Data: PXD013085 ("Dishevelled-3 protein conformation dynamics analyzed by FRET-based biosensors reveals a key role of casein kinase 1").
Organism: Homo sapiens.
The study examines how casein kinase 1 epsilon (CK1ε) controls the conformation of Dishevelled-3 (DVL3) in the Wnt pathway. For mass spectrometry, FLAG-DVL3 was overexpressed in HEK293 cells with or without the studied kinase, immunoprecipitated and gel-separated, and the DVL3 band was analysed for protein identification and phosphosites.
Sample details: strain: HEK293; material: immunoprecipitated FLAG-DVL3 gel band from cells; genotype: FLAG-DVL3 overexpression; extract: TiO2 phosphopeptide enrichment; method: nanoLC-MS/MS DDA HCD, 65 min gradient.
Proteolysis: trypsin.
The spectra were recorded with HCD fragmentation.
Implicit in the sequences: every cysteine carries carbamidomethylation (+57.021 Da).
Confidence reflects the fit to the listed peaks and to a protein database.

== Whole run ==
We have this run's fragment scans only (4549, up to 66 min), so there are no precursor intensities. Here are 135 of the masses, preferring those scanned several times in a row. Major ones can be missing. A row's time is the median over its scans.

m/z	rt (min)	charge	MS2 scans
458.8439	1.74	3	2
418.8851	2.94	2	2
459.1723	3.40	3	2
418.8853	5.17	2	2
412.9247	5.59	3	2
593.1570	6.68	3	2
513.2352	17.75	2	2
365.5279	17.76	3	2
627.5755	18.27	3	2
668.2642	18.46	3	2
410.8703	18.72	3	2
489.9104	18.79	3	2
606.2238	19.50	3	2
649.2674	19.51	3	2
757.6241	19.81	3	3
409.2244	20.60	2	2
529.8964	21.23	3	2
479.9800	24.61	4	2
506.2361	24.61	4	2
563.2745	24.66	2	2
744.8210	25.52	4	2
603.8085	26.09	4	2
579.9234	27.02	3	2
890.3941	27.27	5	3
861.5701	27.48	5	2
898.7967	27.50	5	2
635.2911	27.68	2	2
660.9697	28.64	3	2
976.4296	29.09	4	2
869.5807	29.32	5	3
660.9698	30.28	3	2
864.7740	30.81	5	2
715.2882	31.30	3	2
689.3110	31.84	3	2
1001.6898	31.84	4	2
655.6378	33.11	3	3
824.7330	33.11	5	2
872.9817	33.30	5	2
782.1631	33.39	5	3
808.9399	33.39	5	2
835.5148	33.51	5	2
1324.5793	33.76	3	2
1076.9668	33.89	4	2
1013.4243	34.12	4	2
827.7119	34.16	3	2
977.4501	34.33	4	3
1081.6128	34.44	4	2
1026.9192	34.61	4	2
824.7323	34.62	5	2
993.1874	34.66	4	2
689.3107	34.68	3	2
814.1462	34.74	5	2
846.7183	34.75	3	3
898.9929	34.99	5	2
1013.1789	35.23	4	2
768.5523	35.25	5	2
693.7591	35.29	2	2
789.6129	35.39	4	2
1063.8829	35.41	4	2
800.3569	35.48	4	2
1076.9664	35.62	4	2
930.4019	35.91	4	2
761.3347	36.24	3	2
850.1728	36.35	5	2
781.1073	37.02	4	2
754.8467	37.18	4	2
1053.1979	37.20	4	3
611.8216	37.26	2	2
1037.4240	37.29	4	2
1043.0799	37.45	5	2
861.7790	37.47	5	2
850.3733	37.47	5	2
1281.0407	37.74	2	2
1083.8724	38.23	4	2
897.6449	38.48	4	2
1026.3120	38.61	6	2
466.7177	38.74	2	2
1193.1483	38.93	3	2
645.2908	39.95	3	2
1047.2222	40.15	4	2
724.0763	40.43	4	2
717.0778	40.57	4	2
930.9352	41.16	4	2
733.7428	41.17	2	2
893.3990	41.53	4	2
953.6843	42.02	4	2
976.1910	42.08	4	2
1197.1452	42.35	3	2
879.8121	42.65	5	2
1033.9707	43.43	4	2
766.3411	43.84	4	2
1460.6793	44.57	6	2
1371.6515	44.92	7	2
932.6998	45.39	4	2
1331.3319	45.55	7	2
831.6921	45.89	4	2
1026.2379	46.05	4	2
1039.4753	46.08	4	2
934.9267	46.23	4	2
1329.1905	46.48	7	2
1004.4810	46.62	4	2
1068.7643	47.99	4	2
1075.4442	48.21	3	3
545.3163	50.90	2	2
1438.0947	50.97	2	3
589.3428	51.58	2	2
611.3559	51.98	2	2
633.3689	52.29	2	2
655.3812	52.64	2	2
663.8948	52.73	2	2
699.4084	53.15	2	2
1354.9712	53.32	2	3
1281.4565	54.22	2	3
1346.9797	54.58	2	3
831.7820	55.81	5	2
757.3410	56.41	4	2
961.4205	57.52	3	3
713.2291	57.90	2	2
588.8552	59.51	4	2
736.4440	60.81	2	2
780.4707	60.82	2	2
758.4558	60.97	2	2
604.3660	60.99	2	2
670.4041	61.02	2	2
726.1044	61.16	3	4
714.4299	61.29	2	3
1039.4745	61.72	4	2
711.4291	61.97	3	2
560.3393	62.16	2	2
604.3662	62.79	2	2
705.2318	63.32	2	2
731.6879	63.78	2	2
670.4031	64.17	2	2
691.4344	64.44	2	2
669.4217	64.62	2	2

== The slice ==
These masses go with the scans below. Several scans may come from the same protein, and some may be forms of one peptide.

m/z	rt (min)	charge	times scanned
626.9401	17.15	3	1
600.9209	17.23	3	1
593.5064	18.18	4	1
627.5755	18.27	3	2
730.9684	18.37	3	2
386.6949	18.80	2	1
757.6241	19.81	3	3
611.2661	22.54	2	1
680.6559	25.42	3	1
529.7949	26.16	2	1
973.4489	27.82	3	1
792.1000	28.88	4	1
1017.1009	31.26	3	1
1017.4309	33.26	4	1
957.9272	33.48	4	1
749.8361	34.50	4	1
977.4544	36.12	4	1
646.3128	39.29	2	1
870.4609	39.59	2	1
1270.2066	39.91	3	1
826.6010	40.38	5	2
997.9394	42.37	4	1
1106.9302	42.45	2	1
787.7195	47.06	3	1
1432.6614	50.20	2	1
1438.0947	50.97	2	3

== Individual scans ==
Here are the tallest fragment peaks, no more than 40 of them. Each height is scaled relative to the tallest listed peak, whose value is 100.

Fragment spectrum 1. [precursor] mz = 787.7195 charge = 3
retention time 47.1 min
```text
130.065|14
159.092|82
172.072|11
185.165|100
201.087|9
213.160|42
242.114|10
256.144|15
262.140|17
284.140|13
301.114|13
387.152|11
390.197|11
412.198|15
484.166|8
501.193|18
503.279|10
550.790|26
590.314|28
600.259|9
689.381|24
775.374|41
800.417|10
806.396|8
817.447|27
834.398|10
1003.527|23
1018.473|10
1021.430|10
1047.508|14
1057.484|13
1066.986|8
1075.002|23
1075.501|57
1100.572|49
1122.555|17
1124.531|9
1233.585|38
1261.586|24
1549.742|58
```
Labelled peaks: y(2)+ = 262.140, y(3)+ = 390.197, y(4)+ = 503.279, y(5)+ = 590.314, y(6)+ = 689.381, y(7)+ = 817.447, y(8)+ = 1003.527, y(9)+ = 1100.572, y(9)++ = 550.790, y(19)++ = 1075.002, y(20)++ = 1124.531, b(2)+ = 213.160, b(8)+ = 834.398, b(11)+ = 1075.501, b(12)+ = 1261.586, y(7)-NH3+ = 800.417, b(11)-H2O+ = 1057.484, a(2)+ = 185.165, a(8)+ = 806.396, a(11)+ = 1047.508, a(12)+ = 1233.585, internal-NG = 172.072, internal-PGS = 242.114, internal-WP-CO = 256.144, internal-WP = 284.140, internal-NGE = 301.114, internal-PWQ = 412.198, W immonium = 159.092
Suggested sequence: IVNGEEAVPGSWPWQVSLQDK plus a sodium ion in place of a proton (+21.982 Da), site not determined, probability 0.90

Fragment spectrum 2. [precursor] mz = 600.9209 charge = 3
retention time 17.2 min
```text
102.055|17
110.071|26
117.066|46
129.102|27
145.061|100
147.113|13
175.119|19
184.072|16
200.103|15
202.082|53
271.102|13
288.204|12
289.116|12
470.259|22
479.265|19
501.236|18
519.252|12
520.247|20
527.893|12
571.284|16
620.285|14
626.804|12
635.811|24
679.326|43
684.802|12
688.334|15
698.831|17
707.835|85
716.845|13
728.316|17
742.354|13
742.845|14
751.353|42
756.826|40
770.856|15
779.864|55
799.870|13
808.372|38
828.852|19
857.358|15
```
Labelled peaks: y(1)+ = 175.119, y(2)+ = 288.204, y(8)++ = 519.252, y(10)++ = 620.285, y(11)++ = 684.802, y(12)++ = 728.316, y(13)++ = 756.826, y(15)++ = 828.852, y(16)++ = 857.358, b(2)+ = 145.061, b(3)+ = 202.082, b(4)+ = 289.116, y(8)-H3PO4++ = 470.259, y(10)-H3PO4++ = 571.284, y(11)-H3PO4++ = 635.811, y(12)-H3PO4++ = 679.326, y(13)-H3PO4++ = 707.835, y(14)-H3PO4++ = 751.353, y(15)-H3PO4++ = 779.864, y(16)-H3PO4++ = 808.372, b(3)-H2O+ = 184.072, b(4)-H2O+ = 271.102, a(2)+ = 117.066, E immonium = 102.055, H immonium = 110.071
Suggested sequence: SGGSGSESDHTTRSS[+79.9663]LR, probability 0.45; or SGGSGSESDHTTRS[+79.9663]SLR, probability 0.20; or SGGSGSESDHTT[+79.9663]RSSLR, probability 0.15; or SGGSGSESDHT[+79.9663]TRSSLR, probability 0.15
The doubt is over which residue is modified.

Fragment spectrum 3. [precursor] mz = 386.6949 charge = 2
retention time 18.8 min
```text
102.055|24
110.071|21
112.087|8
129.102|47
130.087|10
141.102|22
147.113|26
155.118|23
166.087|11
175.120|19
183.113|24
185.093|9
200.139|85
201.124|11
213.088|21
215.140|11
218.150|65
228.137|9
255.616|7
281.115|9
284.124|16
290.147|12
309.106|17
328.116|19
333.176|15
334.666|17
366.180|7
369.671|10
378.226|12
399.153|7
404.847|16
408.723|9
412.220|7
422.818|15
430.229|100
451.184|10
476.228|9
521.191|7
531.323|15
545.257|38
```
Labelled peaks: y(1)+ = 147.113, y(2)+ = 218.150, y(3)+ = 333.176, y(4)+ = 430.229, y(5)+ = 545.257, b(2)+ = 228.137, y(1)-H2O+ = 129.102, y(1)-NH3+ = 130.087, y(2)-NH3+ = 201.124, y(4)-H2O+ = 412.220, a(2)+ = 200.139, internal-DP-CO = 185.093, internal-DP = 213.088, internal-PDA = 284.124, internal-DPD = 328.116, internal-DPDA = 399.153
Suggested sequence: NIDPDAK, probability 0.99

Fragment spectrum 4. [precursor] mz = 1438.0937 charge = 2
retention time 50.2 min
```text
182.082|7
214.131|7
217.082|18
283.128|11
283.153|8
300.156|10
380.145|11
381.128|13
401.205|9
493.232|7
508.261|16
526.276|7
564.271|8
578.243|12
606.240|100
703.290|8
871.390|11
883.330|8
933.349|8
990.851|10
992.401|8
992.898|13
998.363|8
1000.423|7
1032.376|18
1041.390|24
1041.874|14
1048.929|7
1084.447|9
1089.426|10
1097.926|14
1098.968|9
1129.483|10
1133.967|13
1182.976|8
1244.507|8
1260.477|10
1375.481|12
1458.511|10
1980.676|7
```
Labelled peaks: y(1)+ = 182.082, y(2)+ = 283.128, b(2)+ = 214.131, b(3)+ = 381.128, b(5)+ = 606.240, b(6)+ = 703.290, b(8)+ = 871.390, b(9)+ = 1000.423, b(10)+ = 1129.483, b(11)+ = 1244.507, b(16)++ = 933.349, b(17)+ = 1980.676, b(17)++ = 990.851, b(18)++ = 1041.390, b(19)++ = 1097.926, b(21)++ = 1182.976, y(3)-H2O+ = 380.145, y(4)-H2O+ = 493.232, y(5)-H2O+ = 564.271, b(3)-H3PO4+ = 283.153, b(5)-H3PO4+ = 508.261, b(18)-H3PO4++ = 992.401, b(18)-H2O++ = 1032.376, b(19)-H3PO4++ = 1048.929, b(19)-NH3++ = 1089.426, a(5)+ = 578.243, internal-DT = 217.082, internal-AID = 300.156, internal-AIDT = 401.205, b(18)-H3PO4++ isotope = 992.898
Suggested sequence: GRS[+79.9663]PQPPAEEDEDDFDDTLVAIDTY, probability 0.99

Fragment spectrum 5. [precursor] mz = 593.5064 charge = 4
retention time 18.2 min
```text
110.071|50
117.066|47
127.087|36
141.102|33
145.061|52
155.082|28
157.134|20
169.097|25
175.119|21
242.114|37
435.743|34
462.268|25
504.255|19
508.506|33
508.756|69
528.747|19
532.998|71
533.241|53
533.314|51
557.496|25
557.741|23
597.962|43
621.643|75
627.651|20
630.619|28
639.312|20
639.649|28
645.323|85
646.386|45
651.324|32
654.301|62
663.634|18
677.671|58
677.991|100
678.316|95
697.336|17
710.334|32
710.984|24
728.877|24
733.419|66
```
Labelled peaks: y(1)+ = 175.119, y(4)+ = 462.268, y(6)+ = 646.386, y(7)+ = 733.419, y(8)++ = 435.743, y(19)++++ = 557.496, b(2)+ = 145.061, b(3)+ = 242.114, y(13)-H3PO4++ = 728.877, a(2)+ = 117.066, H immonium = 110.071
Suggested sequence: SGPAAS[+79.9663]EHS[+79.9663]HRSHHSLASSLR, probability 0.45; or SGPAAS[+79.9663]EHSHRS[+79.9663]HHSLASSLR, probability 0.35; or SGPAASEHS[+79.9663]HRS[+79.9663]HHSLASSLR, probability 0.05
The doubt is over which residue is modified.

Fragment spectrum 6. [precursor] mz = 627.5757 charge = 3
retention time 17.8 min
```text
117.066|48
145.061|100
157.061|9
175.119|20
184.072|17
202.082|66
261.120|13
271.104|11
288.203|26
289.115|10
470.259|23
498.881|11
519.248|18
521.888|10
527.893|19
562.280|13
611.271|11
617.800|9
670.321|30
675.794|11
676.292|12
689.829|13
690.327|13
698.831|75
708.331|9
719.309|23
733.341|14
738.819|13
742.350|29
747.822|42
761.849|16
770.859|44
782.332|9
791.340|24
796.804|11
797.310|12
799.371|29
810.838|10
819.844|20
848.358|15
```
Labelled peaks: y(1)+ = 175.119, y(2)+ = 288.203, y(8)++ = 519.248, y(13)++ = 796.804, b(2)+ = 145.061, b(3)+ = 202.082, b(4)+ = 289.115, y(8)-H3PO4++ = 470.259, y(10)-H3PO4++ = 611.271, y(11)-H3PO4++ = 675.794, y(12)-H3PO4++ = 719.309, y(13)-H3PO4++ = 747.822, y(14)-H3PO4++ = 791.340, y(15)-H3PO4++ = 819.844, y(16)-H3PO4++ = 848.358, b(3)-H2O+ = 184.072, b(4)-H2O+ = 271.104, a(2)+ = 117.066, a(4)+ = 261.120, y(11)-H3PO4++ isotope = 676.292, y(13)++ isotope = 797.310
Suggested sequence: SGGSGSES[+79.9663]DHTTRSS[+79.9663]LR, probability 0.45; or SGGSGSES[+79.9663]DHTTRS[+79.9663]SLR, probability 0.20; or SGGSGSES[+79.9663]DHTT[+79.9663]RSSLR, probability 0.15; or SGGSGSES[+79.9663]DHT[+79.9663]TRSSLR, probability 0.10
The doubt is over which residue is modified.

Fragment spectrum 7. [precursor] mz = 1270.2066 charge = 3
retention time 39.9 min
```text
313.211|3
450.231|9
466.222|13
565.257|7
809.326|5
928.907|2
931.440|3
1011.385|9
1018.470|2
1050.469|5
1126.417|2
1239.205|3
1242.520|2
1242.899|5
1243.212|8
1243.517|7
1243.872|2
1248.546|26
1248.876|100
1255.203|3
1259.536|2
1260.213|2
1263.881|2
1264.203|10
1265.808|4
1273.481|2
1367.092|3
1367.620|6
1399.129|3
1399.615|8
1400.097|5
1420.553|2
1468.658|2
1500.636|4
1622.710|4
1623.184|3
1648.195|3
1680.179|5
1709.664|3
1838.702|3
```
Labelled peaks: y(4)+ = 450.231, y(5)+ = 565.257, y(7)+ = 809.326, y(9)+ = 1011.385, y(10)+ = 1126.417, y(11)+ = 1273.481, y(12)+ = 1420.553, y(15)+ = 1709.664, y(16)+ = 1838.702, b(2)+ = 313.211, b(8)+ = 931.440, b(8)++ = 466.222, b(9)+ = 1018.470, b(17)++ = 928.907, b(25)++ = 1399.129, b(15)-H2O+ = 1622.710, p-CH4SO+++ = 1248.546, p-H2O+++ = 1263.881, p-NH3+++ = 1264.203, p-CH4SO+++ isotope = 1248.876
Suggested sequence: RREPGGYDSSSTLM[+15.9949]SSELETTSFFDSDEDDSTSR at M+1, probability 0.90

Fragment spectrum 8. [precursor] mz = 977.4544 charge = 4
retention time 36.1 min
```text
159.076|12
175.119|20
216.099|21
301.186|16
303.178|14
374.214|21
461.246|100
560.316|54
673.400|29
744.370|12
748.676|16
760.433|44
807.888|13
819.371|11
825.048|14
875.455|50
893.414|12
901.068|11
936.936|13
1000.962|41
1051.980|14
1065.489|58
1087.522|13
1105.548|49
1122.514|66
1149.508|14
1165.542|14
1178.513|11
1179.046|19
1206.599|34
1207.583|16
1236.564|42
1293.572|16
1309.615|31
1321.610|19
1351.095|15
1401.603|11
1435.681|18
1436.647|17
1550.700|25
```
Labelled peaks: y(1)+ = 175.119, y(2)+ = 303.178, y(3)+ = 374.214, y(4)+ = 461.246, y(5)+ = 560.316, y(6)+ = 673.400, y(7)+ = 760.433, y(8)+ = 875.455, y(10)+ = 1105.548, y(11)+ = 1206.599, y(12)+ = 1321.610, y(13)+ = 1435.681, y(14)+ = 1550.700, b(2)+ = 159.076, b(3)+ = 216.099, b(8)+ = 744.370, b(13)+ = 1309.615, b(16)++ = 807.888, b(19)++ = 893.414, b(20)++ = 936.936, b(21)++ = 1000.962, b(22)++ = 1065.489, b(23)++ = 1122.514, b(23)+++ = 748.676, b(24)++ = 1179.046, b(25)++ = 1236.564, b(26)++ = 1293.572, b(27)++ = 1351.095, b(27)+++ = 901.068, b(28)++ = 1401.603, b(34)+++ = 1149.508, b(35)+++ = 1178.513, y(10)-H2O+ = 1087.522
Suggested sequence: TGGIGDSRPPSFHPHAGGGSQENLDNDTETDSLVSAQR, probability 0.99

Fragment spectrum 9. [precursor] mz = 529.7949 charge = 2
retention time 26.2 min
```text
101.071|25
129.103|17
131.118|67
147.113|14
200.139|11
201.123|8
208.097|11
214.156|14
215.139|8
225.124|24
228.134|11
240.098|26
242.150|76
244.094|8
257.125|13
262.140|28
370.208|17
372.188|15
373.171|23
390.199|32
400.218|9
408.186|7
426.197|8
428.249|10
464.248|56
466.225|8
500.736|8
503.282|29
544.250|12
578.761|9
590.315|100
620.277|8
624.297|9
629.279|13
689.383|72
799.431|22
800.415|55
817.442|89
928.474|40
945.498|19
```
Labelled peaks: y(1)+ = 147.113, y(6)+ = 689.383, y(7)+ = 817.442, y(8)+ = 945.498, b(2)+ = 242.150, b(3)+ = 370.208, y(1)-H2O+ = 129.103, y(2)-H2O+ = 200.139, y(2)-NH3+ = 201.123, y(7)-H2O+ = 799.431, y(7)-NH3+ = 800.415, y(7)-H2O++ = 400.218, y(8)-NH3+ = 928.474, y(8)-H2O++ = 464.248, b(2)-NH3+ = 225.124, a(2)+ = 214.156, internal-QQ = 257.125, Q immonium = 101.071
Suggested sequence: IQQELQTAK, probability 0.80; or QLNLLSQDK, probability 0.15
Different peptides fit this precursor.

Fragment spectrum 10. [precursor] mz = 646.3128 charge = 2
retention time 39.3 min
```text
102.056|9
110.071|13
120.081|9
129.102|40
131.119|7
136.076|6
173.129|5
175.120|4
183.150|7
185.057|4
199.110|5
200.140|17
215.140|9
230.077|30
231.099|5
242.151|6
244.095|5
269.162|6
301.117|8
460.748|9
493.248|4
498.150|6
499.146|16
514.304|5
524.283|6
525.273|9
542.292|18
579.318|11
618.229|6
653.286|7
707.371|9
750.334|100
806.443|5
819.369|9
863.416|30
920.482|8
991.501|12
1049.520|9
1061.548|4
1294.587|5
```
Labelled peaks: y(1)+ = 175.120, y(4)+ = 493.248, y(5)+ = 653.286, y(6)+ = 750.334, y(7)+ = 863.416, y(8)+ = 991.501, b(2)+ = 230.077, b(3)+ = 301.117, b(5)+ = 542.292, b(5)-H2O+ = 524.283, b(5)-NH3+ = 525.273, internal-AK = 200.140, F immonium = 120.081
Suggested sequence: DNAKLPCFNGR, probability 0.99

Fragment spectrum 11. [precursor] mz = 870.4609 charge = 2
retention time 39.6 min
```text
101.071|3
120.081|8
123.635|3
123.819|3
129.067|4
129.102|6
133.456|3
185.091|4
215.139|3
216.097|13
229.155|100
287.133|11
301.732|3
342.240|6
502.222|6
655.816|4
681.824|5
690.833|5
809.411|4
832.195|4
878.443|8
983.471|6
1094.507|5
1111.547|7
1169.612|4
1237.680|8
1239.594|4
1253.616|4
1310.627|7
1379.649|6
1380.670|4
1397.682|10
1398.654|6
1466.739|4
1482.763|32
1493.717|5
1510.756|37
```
Labelled peaks: no ion series assigned
Suggested sequence: unassigned

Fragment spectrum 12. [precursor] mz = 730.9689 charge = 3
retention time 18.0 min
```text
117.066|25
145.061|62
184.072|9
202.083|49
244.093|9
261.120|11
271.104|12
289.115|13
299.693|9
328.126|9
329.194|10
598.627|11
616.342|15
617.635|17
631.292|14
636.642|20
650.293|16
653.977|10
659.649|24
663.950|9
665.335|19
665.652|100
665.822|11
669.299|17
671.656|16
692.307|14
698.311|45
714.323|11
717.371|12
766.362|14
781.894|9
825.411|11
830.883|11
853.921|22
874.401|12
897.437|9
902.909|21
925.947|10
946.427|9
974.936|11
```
Labelled peaks: y(3)+ = 329.194, y(5)++ = 299.693, y(11)++ = 714.323, b(2)+ = 145.061, b(3)+ = 202.083, b(4)+ = 289.115, y(11)-H3PO4++ = 665.335, y(13)-H3PO4++ = 766.362, y(14)-H3PO4++ = 830.883, y(15)-H3PO4++ = 874.401, y(16)-H3PO4++ = 902.909, y(17)-H3PO4++ = 946.427, y(18)-H3PO4++ = 974.936, b(3)-H2O+ = 184.072, b(4)-H2O+ = 271.104, b(5)-H2O+ = 328.126, a(2)+ = 117.066, a(4)+ = 261.120, p-H3PO4+++ = 698.311
Suggested sequence: SGGSGSESDHTTRS[+79.9663]S[+79.9663]LRGPR, probability 0.25; or SGGSGSESDHT[+79.9663]TRSS[+79.9663]LRGPR, probability 0.15; or SGGSGSESDHTT[+79.9663]RSS[+79.9663]LRGPR, probability 0.15; or SGGSGSESDHT[+79.9663]TRS[+79.9663]SLRGPR, probability 0.10
The doubt is over which residue is modified.

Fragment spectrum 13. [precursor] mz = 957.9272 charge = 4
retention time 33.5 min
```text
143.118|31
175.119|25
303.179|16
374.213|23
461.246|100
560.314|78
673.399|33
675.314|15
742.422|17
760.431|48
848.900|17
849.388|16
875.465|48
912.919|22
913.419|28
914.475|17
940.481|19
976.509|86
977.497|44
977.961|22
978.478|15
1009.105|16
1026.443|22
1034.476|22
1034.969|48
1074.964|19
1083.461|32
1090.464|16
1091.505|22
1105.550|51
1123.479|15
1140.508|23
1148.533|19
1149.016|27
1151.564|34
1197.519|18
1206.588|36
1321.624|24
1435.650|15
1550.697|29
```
Compared with scan 8, the neutral mass is about 78.11 Da lighter. Recurring here: scan 8's y(6)+, y(7)+, y(8)+, y(10)+, y(11)+, y(12)+, y(13)+ and y(14)+. Moved by the same mass, divided by the ion's charge: scan 8's b(22)++ to 1026.443 (b(20)++ here), b(23)++ to 1083.461 (b(21)++ here), b(25)++ to 1197.519 (b(23)++ here), b(34)+++ to 1123.479 (b(32)+++ here).
Labelled peaks: y(1)+ = 175.119, y(2)+ = 303.179, y(3)+ = 374.213, y(4)+ = 461.246, y(5)+ = 560.314, y(6)+ = 673.399, y(7)+ = 760.431, y(8)+ = 875.465, y(9)+ = 976.509, y(10)+ = 1105.550, y(11)+ = 1206.588, y(12)+ = 1321.624, y(13)+ = 1435.650, y(14)+ = 1550.697, b(11)+ = 1151.564, b(20)++ = 1026.443, b(21)++ = 1083.461, b(23)++ = 1197.519, b(31)+++ = 1090.464, b(32)+++ = 1123.479, y(7)-H2O+ = 742.422, b(18)-H3PO4++ = 848.900, b(19)-H3PO4++ = 912.919, b(21)-H3PO4++ = 1034.476, b(21)-NH3++ = 1074.964, b(23)-H3PO4++ = 1148.533, a(2)+ = 143.118, b(19)-H3PO4++ isotope = 913.419, b(21)-H3PO4++ isotope = 1034.969
Suggested sequence: GIGDSRPPSFHPHAGGGS[+79.9663]QENLDNDTETDSLVSAQR, probability 0.70; or GIGDSRPPS[+79.9663]FHPHAGGGSQENLDNDTETDSLVSAQR, probability 0.10; or GIGDS[+79.9663]RPPSFHPHAGGGSQENLDNDTETDSLVSAQR, probability 0.10
The doubt is over which residue is modified.

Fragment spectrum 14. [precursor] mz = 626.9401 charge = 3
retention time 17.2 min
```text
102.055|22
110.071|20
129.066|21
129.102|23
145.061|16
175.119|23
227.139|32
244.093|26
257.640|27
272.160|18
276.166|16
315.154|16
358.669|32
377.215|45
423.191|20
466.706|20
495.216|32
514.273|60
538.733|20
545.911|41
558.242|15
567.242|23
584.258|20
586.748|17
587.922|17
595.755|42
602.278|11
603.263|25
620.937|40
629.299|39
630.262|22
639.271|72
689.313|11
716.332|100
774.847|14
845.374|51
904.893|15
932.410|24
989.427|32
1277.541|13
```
Labelled peaks: no ion series assigned
Suggested sequence: unidentified

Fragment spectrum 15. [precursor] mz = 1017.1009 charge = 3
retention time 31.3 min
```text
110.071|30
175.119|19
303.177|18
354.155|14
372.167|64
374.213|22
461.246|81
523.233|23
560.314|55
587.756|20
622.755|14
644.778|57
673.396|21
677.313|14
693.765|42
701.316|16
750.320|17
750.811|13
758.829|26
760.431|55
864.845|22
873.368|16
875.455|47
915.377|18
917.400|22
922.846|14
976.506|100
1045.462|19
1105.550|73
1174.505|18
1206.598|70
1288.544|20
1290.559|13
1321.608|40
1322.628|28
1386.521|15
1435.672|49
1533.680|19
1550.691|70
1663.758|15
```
Relative to scan 8, this peptide measures about 857.51 Da lighter. Shared peaks include scan 8's y(6)+, y(7)+, y(8)+, y(10)+, y(11)+, y(12)+, y(13)+ and y(14)+. Moved by the same mass, divided by the ion's charge: that scan's b(23)++ to 693.765 (b(13)++ here).
Labelled peaks: y(1)+ = 175.119, y(2)+ = 303.177, y(3)+ = 374.213, y(4)+ = 461.246, y(5)+ = 560.314, y(6)+ = 673.396, y(7)+ = 760.431, y(8)+ = 875.455, y(9)+ = 976.506, y(10)+ = 1105.550, y(11)+ = 1206.598, y(12)+ = 1321.608, y(13)+ = 1435.672, y(14)+ = 1550.691, y(15)+ = 1663.758, b(3)+ = 372.167, b(6)+ = 677.313, b(13)+ = 1386.521, b(13)++ = 693.765, b(16)++ = 864.845, y(14)-NH3+ = 1533.680, b(3)-H2O+ = 354.155, b(10)-H3PO4+ = 917.400, b(11)-H3PO4+ = 1045.462, b(11)-H3PO4++ = 523.233, b(12)-H3PO4+ = 1174.505, b(12)-H3PO4++ = 587.756, b(13)-H3PO4+ = 1288.544, b(13)-H3PO4++ = 644.778, b(14)-H3PO4++ = 701.316, b(15)-H3PO4++ = 758.829, b(17)-H3PO4++ = 873.368, H immonium = 110.071
Suggested sequence: SFHPHAGGGS[+79.9663]QENLDNDTETDSLVSAQR, probability 0.99

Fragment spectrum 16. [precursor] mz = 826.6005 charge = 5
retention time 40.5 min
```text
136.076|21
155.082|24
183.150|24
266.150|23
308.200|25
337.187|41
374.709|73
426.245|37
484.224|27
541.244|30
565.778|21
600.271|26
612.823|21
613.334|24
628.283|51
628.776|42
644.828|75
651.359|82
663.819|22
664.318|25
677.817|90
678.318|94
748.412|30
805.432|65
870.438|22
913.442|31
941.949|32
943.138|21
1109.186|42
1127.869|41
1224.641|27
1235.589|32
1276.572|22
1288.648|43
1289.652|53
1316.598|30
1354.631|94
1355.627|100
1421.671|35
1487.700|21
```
Labelled peaks: y(4)+ = 426.245, y(7)+ = 651.359, y(8)+ = 748.412, y(8)++ = 374.709, y(9)+ = 805.432, b(5)+ = 600.271, b(12)++ = 628.283, b(13)+ = 1354.631, b(13)++ = 677.817, internal-PPA = 266.150, internal-PPL = 308.200, internal-PPAA = 337.187, Y immonium = 136.076, b(13)++ isotope = 678.318, b(13)+ isotope = 1355.627
Suggested sequence: SHHTHPSYGPPGVPPLY[+79.9663]GPPMLMMPPPPAAMGPPGAPPGR at M+1, probability 0.60

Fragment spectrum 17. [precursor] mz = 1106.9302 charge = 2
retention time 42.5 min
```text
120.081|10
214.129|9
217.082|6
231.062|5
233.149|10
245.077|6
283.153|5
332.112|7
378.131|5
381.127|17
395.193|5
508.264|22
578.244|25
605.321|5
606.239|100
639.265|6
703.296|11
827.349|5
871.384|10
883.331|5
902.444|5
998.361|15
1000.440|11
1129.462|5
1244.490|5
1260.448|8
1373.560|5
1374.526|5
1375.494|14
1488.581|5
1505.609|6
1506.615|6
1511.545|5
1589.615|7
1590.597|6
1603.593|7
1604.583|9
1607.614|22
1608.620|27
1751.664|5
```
Against scan 4, this peptide measures about 662.33 Da lighter. The peaks in common include scan 4's b(2)+, b(3)+, b(5)+, b(6)+, b(8)+, b(9)+, b(10)+ and b(11)+.
Labelled peaks: y(2)+ = 233.149, y(14)+ = 1607.614, b(2)+ = 214.129, b(3)+ = 381.127, b(5)+ = 606.239, b(6)+ = 703.296, b(8)+ = 871.384, b(9)+ = 1000.440, b(10)+ = 1129.462, b(11)+ = 1244.490, b(12)+ = 1373.560, b(13)+ = 1488.581, b(14)+ = 1603.593, y(14)-H2O+ = 1589.615, b(3)-H3PO4+ = 283.153, b(5)-H3PO4+ = 508.264, b(6)-H3PO4+ = 605.321, b(9)-H3PO4+ = 902.444, b(14)-H3PO4+ = 1505.609, a(5)+ = 578.244, internal-DT = 217.082, internal-DD = 231.062, internal-ED = 245.077, internal-DDF = 378.131, internal-PPAE = 395.193, internal-PPAEED = 639.265, F immonium = 120.081, b(14)-H3PO4+ isotope = 1506.615, b(14)+ isotope = 1604.583, y(14)+ isotope = 1608.620
Suggested sequence: GRS[+79.9663]PQPPAEEDEDDFDDTL, probability 0.99

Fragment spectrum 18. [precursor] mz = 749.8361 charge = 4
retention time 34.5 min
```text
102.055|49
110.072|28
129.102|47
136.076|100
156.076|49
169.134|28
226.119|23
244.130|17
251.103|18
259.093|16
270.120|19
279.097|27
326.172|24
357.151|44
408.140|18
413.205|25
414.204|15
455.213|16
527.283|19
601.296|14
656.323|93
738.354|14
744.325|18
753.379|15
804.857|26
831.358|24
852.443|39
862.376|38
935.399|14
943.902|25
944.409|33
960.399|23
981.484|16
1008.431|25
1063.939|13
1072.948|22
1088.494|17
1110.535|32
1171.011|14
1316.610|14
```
Labelled peaks: y(1)+ = 156.076, y(2)+ = 270.120, y(3)+ = 357.151, y(7)+ = 744.325, y(8)+ = 831.358, y(9)+ = 960.399, y(10)+ = 1088.494, y(11)++ = 601.296, y(12)+ = 1316.610, y(14)++ = 804.857, y(15)++ = 862.376, y(16)++ = 943.902, y(17)++ = 1008.431, y(18)++ = 1072.948, y(20)++ = 1171.011, b(2)+ = 244.130, b(5)+ = 527.283, b(6)+ = 656.323, b(7)+ = 753.379, b(8)+ = 852.443, b(9)+ = 981.484, b(10)+ = 1110.535, y(16)-NH3++ = 935.399, y(18)-H2O++ = 1063.939, b(2)-H2O+ = 226.119, internal-YD-CO = 251.103, internal-EE = 259.093, internal-YD = 279.097, internal-VEP = 326.172, internal-EYD = 408.140, internal-PSVE = 413.205, internal-EPVE = 455.213, E immonium = 102.055, H immonium = 110.072, Y immonium = 136.076, y(16)++ isotope = 944.409
Suggested sequence: DKPSVEPVEEYDYEDLKESSNSVSNH, probability 0.98

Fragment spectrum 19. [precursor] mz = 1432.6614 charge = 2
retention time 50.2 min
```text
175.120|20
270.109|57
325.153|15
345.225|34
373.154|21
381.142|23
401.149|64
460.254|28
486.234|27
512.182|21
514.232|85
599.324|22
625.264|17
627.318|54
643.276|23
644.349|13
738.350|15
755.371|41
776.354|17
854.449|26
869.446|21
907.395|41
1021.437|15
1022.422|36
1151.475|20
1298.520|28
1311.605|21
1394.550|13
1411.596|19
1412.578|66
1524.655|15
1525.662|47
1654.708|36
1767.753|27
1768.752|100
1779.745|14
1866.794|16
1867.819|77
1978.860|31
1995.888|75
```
Labelled peaks: y(1)+ = 175.120, y(3)+ = 345.225, y(4)+ = 460.254, y(7)+ = 776.354, y(8)+ = 907.395, y(9)+ = 1022.422, y(10)+ = 1151.475, y(12)+ = 1412.578, y(13)+ = 1525.662, y(14)+ = 1654.708, y(15)+ = 1768.752, y(16)+ = 1867.819, y(17)+ = 1995.888, y(23)++ = 1311.605, b(6)+ = 643.276, b(8)+ = 869.446, y(17)-NH3+ = 1978.860, b(6)-H2O+ = 625.264, b(7)-H2O+ = 738.350, internal-PGD = 270.109, internal-PGDM = 401.149, internal-PGDML = 514.232, internal-PGDMLL = 627.318
Suggested sequence: IEPGDMLLQVNEINFEN[+0.9840]MSNDDAVR, probability 0.98

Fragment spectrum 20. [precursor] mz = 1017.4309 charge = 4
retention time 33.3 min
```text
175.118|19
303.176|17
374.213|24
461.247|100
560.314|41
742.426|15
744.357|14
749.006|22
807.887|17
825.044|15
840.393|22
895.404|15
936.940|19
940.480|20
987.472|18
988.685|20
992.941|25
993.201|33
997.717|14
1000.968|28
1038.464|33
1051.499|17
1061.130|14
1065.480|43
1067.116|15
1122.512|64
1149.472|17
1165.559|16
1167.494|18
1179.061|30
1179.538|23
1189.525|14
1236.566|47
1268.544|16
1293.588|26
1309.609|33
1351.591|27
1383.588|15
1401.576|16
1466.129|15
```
Compared with scan 8, the neutral mass is about 159.91 Da heavier. Shared peaks include that scan's b(24)++, b(25)++, b(26)++, y(1)+, y(2)+, y(3)+, y(4)+ and y(5)+.
Labelled peaks: y(1)+ = 175.118, y(2)+ = 303.176, y(3)+ = 374.213, y(4)+ = 461.247, y(5)+ = 560.314, y(7)+ = 840.393, b(8)+ = 744.357, b(13)+ = 1309.609, b(16)++ = 807.887, b(20)++ = 936.940, b(21)++ = 1000.968, b(22)++ = 1065.480, b(23)++ = 1122.512, b(24)++ = 1179.061, b(25)++ = 1236.566, b(26)++ = 1293.588, b(29)++ = 1466.129, y(7)-H3PO4+ = 742.426, y(9)-H3PO4+ = 1038.464, y(10)-H3PO4+ = 1167.494, y(11)-H3PO4+ = 1268.544, y(12)-H3PO4+ = 1383.588, y(21)-H3PO4++ = 1149.472, p-H3PO4++++ = 992.941
Suggested sequence: TGGIGDSRPPSFHPHAGGGSQENLDNDTET[+79.9663]DS[+79.9663]LVSAQR, probability 0.90; or TGGIGDSRPPSFHPHAGGGSQENLDNDT[+79.9663]ETDS[+79.9663]LVSAQR, probability 0.05
The doubt is over which residue is modified.

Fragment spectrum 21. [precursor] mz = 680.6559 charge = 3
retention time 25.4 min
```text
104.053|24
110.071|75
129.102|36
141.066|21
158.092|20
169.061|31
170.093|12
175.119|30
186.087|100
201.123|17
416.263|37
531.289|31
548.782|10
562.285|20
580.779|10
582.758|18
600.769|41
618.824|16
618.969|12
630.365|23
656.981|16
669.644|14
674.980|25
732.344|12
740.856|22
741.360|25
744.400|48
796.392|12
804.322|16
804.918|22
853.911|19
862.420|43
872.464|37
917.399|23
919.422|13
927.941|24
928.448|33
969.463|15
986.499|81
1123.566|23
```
Labelled peaks: y(1)+ = 175.119, y(3)+ = 416.263, y(4)+ = 531.289, y(5)+ = 630.365, y(6)+ = 744.400, y(7)+ = 872.464, y(8)+ = 986.499, y(9)+ = 1123.566, y(9)++ = 562.285, y(10)++ = 618.824, y(12)++ = 740.856, y(13)++ = 804.918, y(14)++ = 862.420, y(15)++ = 927.941, y(16)+++ = 656.981, b(2)+ = 186.087, b(7)+ = 804.322, b(8)+ = 917.399, y(8)-NH3+ = 969.463, y(12)-NH3++ = 732.344, y(13)-NH3++ = 796.392, y(14)-NH3++ = 853.911, y(15)-NH3++ = 919.422, b(2)-NH3+ = 169.061, a(2)+ = 158.092, p-NH3+++ = 674.980, M immonium = 104.053, H immonium = 110.071, y(12)++ isotope = 741.360, y(15)++ isotope = 928.448
Suggested sequence: ANMDKDELHNQNVDLQR, probability 0.99

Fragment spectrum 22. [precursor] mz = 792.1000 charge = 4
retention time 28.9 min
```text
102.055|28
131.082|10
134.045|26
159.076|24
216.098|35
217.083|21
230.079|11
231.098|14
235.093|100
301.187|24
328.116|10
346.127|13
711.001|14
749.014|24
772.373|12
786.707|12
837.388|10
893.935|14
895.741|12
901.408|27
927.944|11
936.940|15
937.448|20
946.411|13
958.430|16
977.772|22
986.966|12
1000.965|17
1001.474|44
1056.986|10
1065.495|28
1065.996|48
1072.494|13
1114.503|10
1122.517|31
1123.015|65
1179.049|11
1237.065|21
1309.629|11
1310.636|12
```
Relative to scan 8, this peptide measures about 741.42 Da lighter. The peaks in common include that scan's b(2)+, b(3)+, b(13)+, b(20)++, b(21)++, b(22)++, b(23)++ and b(24)++.
Labelled peaks: y(1)+ = 134.045, y(2)+ = 235.093, y(27)+++ = 946.411, b(2)+ = 159.076, b(3)+ = 216.098, b(13)+ = 1309.629, b(15)++ = 772.373, b(20)++ = 936.940, b(21)++ = 1000.965, b(22)++ = 1065.495, b(23)++ = 1122.517, b(24)++ = 1179.049, b(29)+++ = 977.772, y(2)-H2O+ = 217.083, y(3)-H2O+ = 346.127, b(20)-H2O++ = 927.944, b(22)-NH3++ = 1056.986, a(2)+ = 131.082, internal-DN = 230.079, internal-TE = 231.098, E immonium = 102.055, b(20)++ isotope = 937.448, b(22)++ isotope = 1065.996, b(23)++ isotope = 1123.015, b(13)+ isotope = 1310.636
Suggested sequence: TGGIGDSRPPSFHPHAGGGSQENLDNDTETD, probability 0.90

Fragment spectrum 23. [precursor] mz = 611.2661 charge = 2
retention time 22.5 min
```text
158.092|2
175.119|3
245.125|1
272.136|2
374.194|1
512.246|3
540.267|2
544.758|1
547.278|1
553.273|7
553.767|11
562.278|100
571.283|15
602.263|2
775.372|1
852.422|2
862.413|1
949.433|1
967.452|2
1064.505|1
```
Labelled peaks: y(1)+ = 175.119, y(4)+ = 512.246, b(2)+ = 272.136, y(1)-NH3+ = 158.092, y(2)-NH3+ = 245.125, y(8)-H3PO4+ = 852.422, y(9)-H3PO4+ = 967.452, b(7)-H3PO4+ = 775.372, b(8)-H3PO4+ = 862.413, b(9)-H3PO4+ = 949.433, p-H3PO4++ = 562.278, p-H2O++ = 602.263
Suggested sequence: RDS[+79.9663]LGTYSSR, probability 0.55; or RDSLGT[+79.9663]YSSR, probability 0.40
The doubt is over which residue is modified.

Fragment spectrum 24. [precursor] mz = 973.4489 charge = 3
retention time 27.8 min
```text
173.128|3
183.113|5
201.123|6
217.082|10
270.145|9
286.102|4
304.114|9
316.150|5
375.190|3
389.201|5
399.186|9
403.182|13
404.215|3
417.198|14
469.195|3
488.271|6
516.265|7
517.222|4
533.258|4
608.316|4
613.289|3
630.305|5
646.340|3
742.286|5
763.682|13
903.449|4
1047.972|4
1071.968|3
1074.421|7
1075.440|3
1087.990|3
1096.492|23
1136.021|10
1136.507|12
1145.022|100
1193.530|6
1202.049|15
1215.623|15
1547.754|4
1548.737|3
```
Labelled peaks: y(3)+ = 404.215, y(4)+ = 533.258, y(5)+ = 646.340, y(7)+ = 903.449, y(10)+ = 1215.623, y(10)++ = 608.316, y(14)+ = 1547.754, y(19)++ = 1047.972, y(20)++ = 1096.492, y(21)++ = 1145.022, y(22)++ = 1202.049, b(2)+ = 201.123, b(4)+ = 417.198, b(5)+ = 516.265, b(6)+ = 630.305, y(20)-NH3++ = 1087.990, y(21)-H2O++ = 1136.021, y(21)-NH3++ = 1136.507, b(2)-H2O+ = 183.113, b(3)-H2O+ = 270.145, b(4)-H2O+ = 399.186, b(6)-NH3+ = 613.289, a(2)+ = 173.128, a(4)+ = 389.201, a(5)+ = 488.271, internal-SE = 217.082, internal-SSE-H2O = 286.102, internal-SSE = 304.114, internal-SEV = 316.150, internal-SSEV = 403.182
Suggested sequence: ISSEVNPPSDETDSSSAPSKEQLEQEK, probability 0.90

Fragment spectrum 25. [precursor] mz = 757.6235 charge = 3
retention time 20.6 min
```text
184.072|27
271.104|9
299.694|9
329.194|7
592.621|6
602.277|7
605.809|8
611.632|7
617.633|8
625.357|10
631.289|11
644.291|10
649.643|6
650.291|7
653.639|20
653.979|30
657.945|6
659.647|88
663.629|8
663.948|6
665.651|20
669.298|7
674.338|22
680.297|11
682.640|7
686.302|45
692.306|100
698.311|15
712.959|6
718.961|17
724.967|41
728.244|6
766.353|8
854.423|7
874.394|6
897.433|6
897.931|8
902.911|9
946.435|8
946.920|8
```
Labelled peaks: y(3)+ = 329.194, y(5)++ = 299.694, y(10)++ = 605.809, y(11)++ = 674.338, y(17)+++ = 663.948, y(11)-H3PO4++ = 625.357, y(13)-H3PO4++ = 766.353, y(15)-H3PO4++ = 874.394, y(16)-H3PO4++ = 902.911, y(17)-H3PO4++ = 946.435, b(3)-H3PO4+ = 184.072, b(4)-H3PO4+ = 271.104, p-H3PO4+++ = 724.967
Suggested sequence: S[+79.9663]GGSGSES[+79.9663]DHTTRSS[+79.9663]LRGPR, probability 0.20; or S[+79.9663]GGSGSES[+79.9663]DHTTRS[+79.9663]SLRGPR, probability 0.15; or S[+79.9663]GGSGSES[+79.9663]DHT[+79.9663]TRSSLRGPR, probability 0.10; or S[+79.9663]GGSGS[+79.9663]ESDHTTRSS[+79.9663]LRGPR, probability 0.10
The doubt is over which residue is modified.

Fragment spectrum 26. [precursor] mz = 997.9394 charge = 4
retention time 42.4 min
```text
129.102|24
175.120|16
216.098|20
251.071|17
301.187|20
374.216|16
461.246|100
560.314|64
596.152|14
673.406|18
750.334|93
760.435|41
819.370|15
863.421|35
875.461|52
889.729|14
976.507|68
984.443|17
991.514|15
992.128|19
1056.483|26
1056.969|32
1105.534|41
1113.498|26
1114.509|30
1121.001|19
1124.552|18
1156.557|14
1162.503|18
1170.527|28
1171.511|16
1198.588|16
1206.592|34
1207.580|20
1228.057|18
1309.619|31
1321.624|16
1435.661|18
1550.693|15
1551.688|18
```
Labelled peaks: no ion series assigned
Suggested sequence: no peptide assigned

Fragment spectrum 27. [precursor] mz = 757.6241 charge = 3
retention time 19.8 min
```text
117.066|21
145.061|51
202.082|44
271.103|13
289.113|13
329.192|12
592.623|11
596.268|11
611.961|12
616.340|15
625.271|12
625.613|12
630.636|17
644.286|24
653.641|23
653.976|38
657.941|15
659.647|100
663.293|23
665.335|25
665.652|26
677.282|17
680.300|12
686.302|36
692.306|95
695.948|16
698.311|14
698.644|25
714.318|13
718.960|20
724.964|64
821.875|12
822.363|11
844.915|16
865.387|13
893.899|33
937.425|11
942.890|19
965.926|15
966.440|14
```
Labelled peaks: y(3)+ = 329.192, y(11)++ = 714.318, b(2)+ = 145.061, b(3)+ = 202.082, b(4)+ = 289.113, y(11)-H3PO4++ = 665.335, y(16)-H3PO4++ = 942.890, b(4)-H2O+ = 271.103, a(2)+ = 117.066, p-H3PO4+++ = 724.964
Suggested sequence: SGGSGSES[+79.9663]DHTTRS[+79.9663]S[+79.9663]LRGPR, probability 0.10; or SGGSGS[+79.9663]ESDHTTRS[+79.9663]S[+79.9663]LRGPR, probability 0.10; or SGGSGSES[+79.9663]DHTT[+79.9663]RSS[+79.9663]LRGPR, probability 0.05; or SGGSGS[+79.9663]ESDHTT[+79.9663]RSS[+79.9663]LRGPR, probability 0.05
The doubt is over which residue is modified.

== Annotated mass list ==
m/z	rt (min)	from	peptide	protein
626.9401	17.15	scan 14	no label	-
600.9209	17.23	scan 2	SGGSGSESDHTTRSS[+79.9663]LR (site uncertain)	DVL3
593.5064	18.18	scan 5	SGPAAS[+79.9663]EHS[+79.9663]HRSHHSLASSLR (site uncertain)	DVL3
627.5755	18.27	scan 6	SGGSGSES[+79.9663]DHTTRSS[+79.9663]LR (site uncertain)	DVL3
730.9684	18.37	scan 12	SGGSGSESDHTTRS[+79.9663]S[+79.9663]LRGPR (only a guess)	DVL3, if the peptide is right
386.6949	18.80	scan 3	NIDPDAK	HSP90B1
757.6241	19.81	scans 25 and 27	S[+79.9663]GGSGSES[+79.9663]DHTTRSS[+79.9663]LRGPR (only a guess)	DVL3, if the peptide is right
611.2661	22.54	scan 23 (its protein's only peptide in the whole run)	RDS[+79.9663]LGTYSSR (site uncertain)	TNKS1BP1 (rests on one peptide)
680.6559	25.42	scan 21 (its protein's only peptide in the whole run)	ANMDKDELHNQNVDLQR	DIXDC1 (rests on one peptide)
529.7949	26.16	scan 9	IQQELQTAK (uncertain)	-
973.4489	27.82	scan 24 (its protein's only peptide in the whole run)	ISSEVNPPSDETDSSSAPSKEQLEQEK	EIF4G2 (rests on one peptide)
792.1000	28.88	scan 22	TGGIGDSRPPSFHPHAGGGSQENLDNDTETD	DVL3
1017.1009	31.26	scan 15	SFHPHAGGGS[+79.9663]QENLDNDTETDSLVSAQR	DVL3
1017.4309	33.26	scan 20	TGGIGDSRPPSFHPHAGGGSQENLDNDTET[+79.9663]DS[+79.9663]LVSAQR (site uncertain)	DVL3
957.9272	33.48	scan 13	GIGDSRPPSFHPHAGGGS[+79.9663]QENLDNDTETDSLVSAQR (site uncertain)	DVL3
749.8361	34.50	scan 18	DKPSVEPVEEYDYEDLKESSNSVSNH	HBS1L
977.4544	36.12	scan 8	TGGIGDSRPPSFHPHAGGGSQENLDNDTETDSLVSAQR	DVL3
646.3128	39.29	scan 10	DNAKLPCFNGR	DVL3 (or a close relative)
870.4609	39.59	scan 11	no label	-
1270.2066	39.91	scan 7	RREPGGYDSSSTLM[+15.9949]SSELETTSFFDSDEDDSTSR at M+1	DVL3
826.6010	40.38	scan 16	SHHTHPSYGPPGVPPLY[+79.9663]GPPMLMMPPPPAAMGPPGAPPGR at M+1 (uncertain)	DVL3, if the peptide is right
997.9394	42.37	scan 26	no label	-
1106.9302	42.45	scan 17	GRS[+79.9663]PQPPAEEDEDDFDDTL	HNRNPUL1
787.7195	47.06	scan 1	IVNGEEAVPGSWPWQVSLQDK with a sodium ion in place of a proton (+21.982 Da) (unlocalised)	Chymotrypsinogen A (P00766) of Bos taurus, a contaminant
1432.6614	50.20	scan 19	IEPGDMLLQVNEINFEN[+0.9840]MSNDDAVR	DVL3
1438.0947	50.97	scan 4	GRS[+79.9663]PQPPAEEDEDDFDDTLVAIDTY	HNRNPUL1

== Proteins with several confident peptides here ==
- Scans 2, 5, 6, 7, 8, 10, 13, 15, 19, 20 and 22: 9 peptides of Segment polarity protein dishevelled homolog DVL-3 (DVL3, Q92997). These scans cover residues 63-73, 106-143, 167-200, 293-317, 598-614 and 625-645 of its 716 residues. 1 of the peptides could also come from a close relative. Scans 12, 16, 25 and 27 may belong here too.
- Scans 4 and 17: 2 peptides of Heterogeneous nuclear ribonucleoprotein U-like protein 1 (HNRNPUL1, Q9BUJ2). These scans cover residues 192-216 of its 856 residues.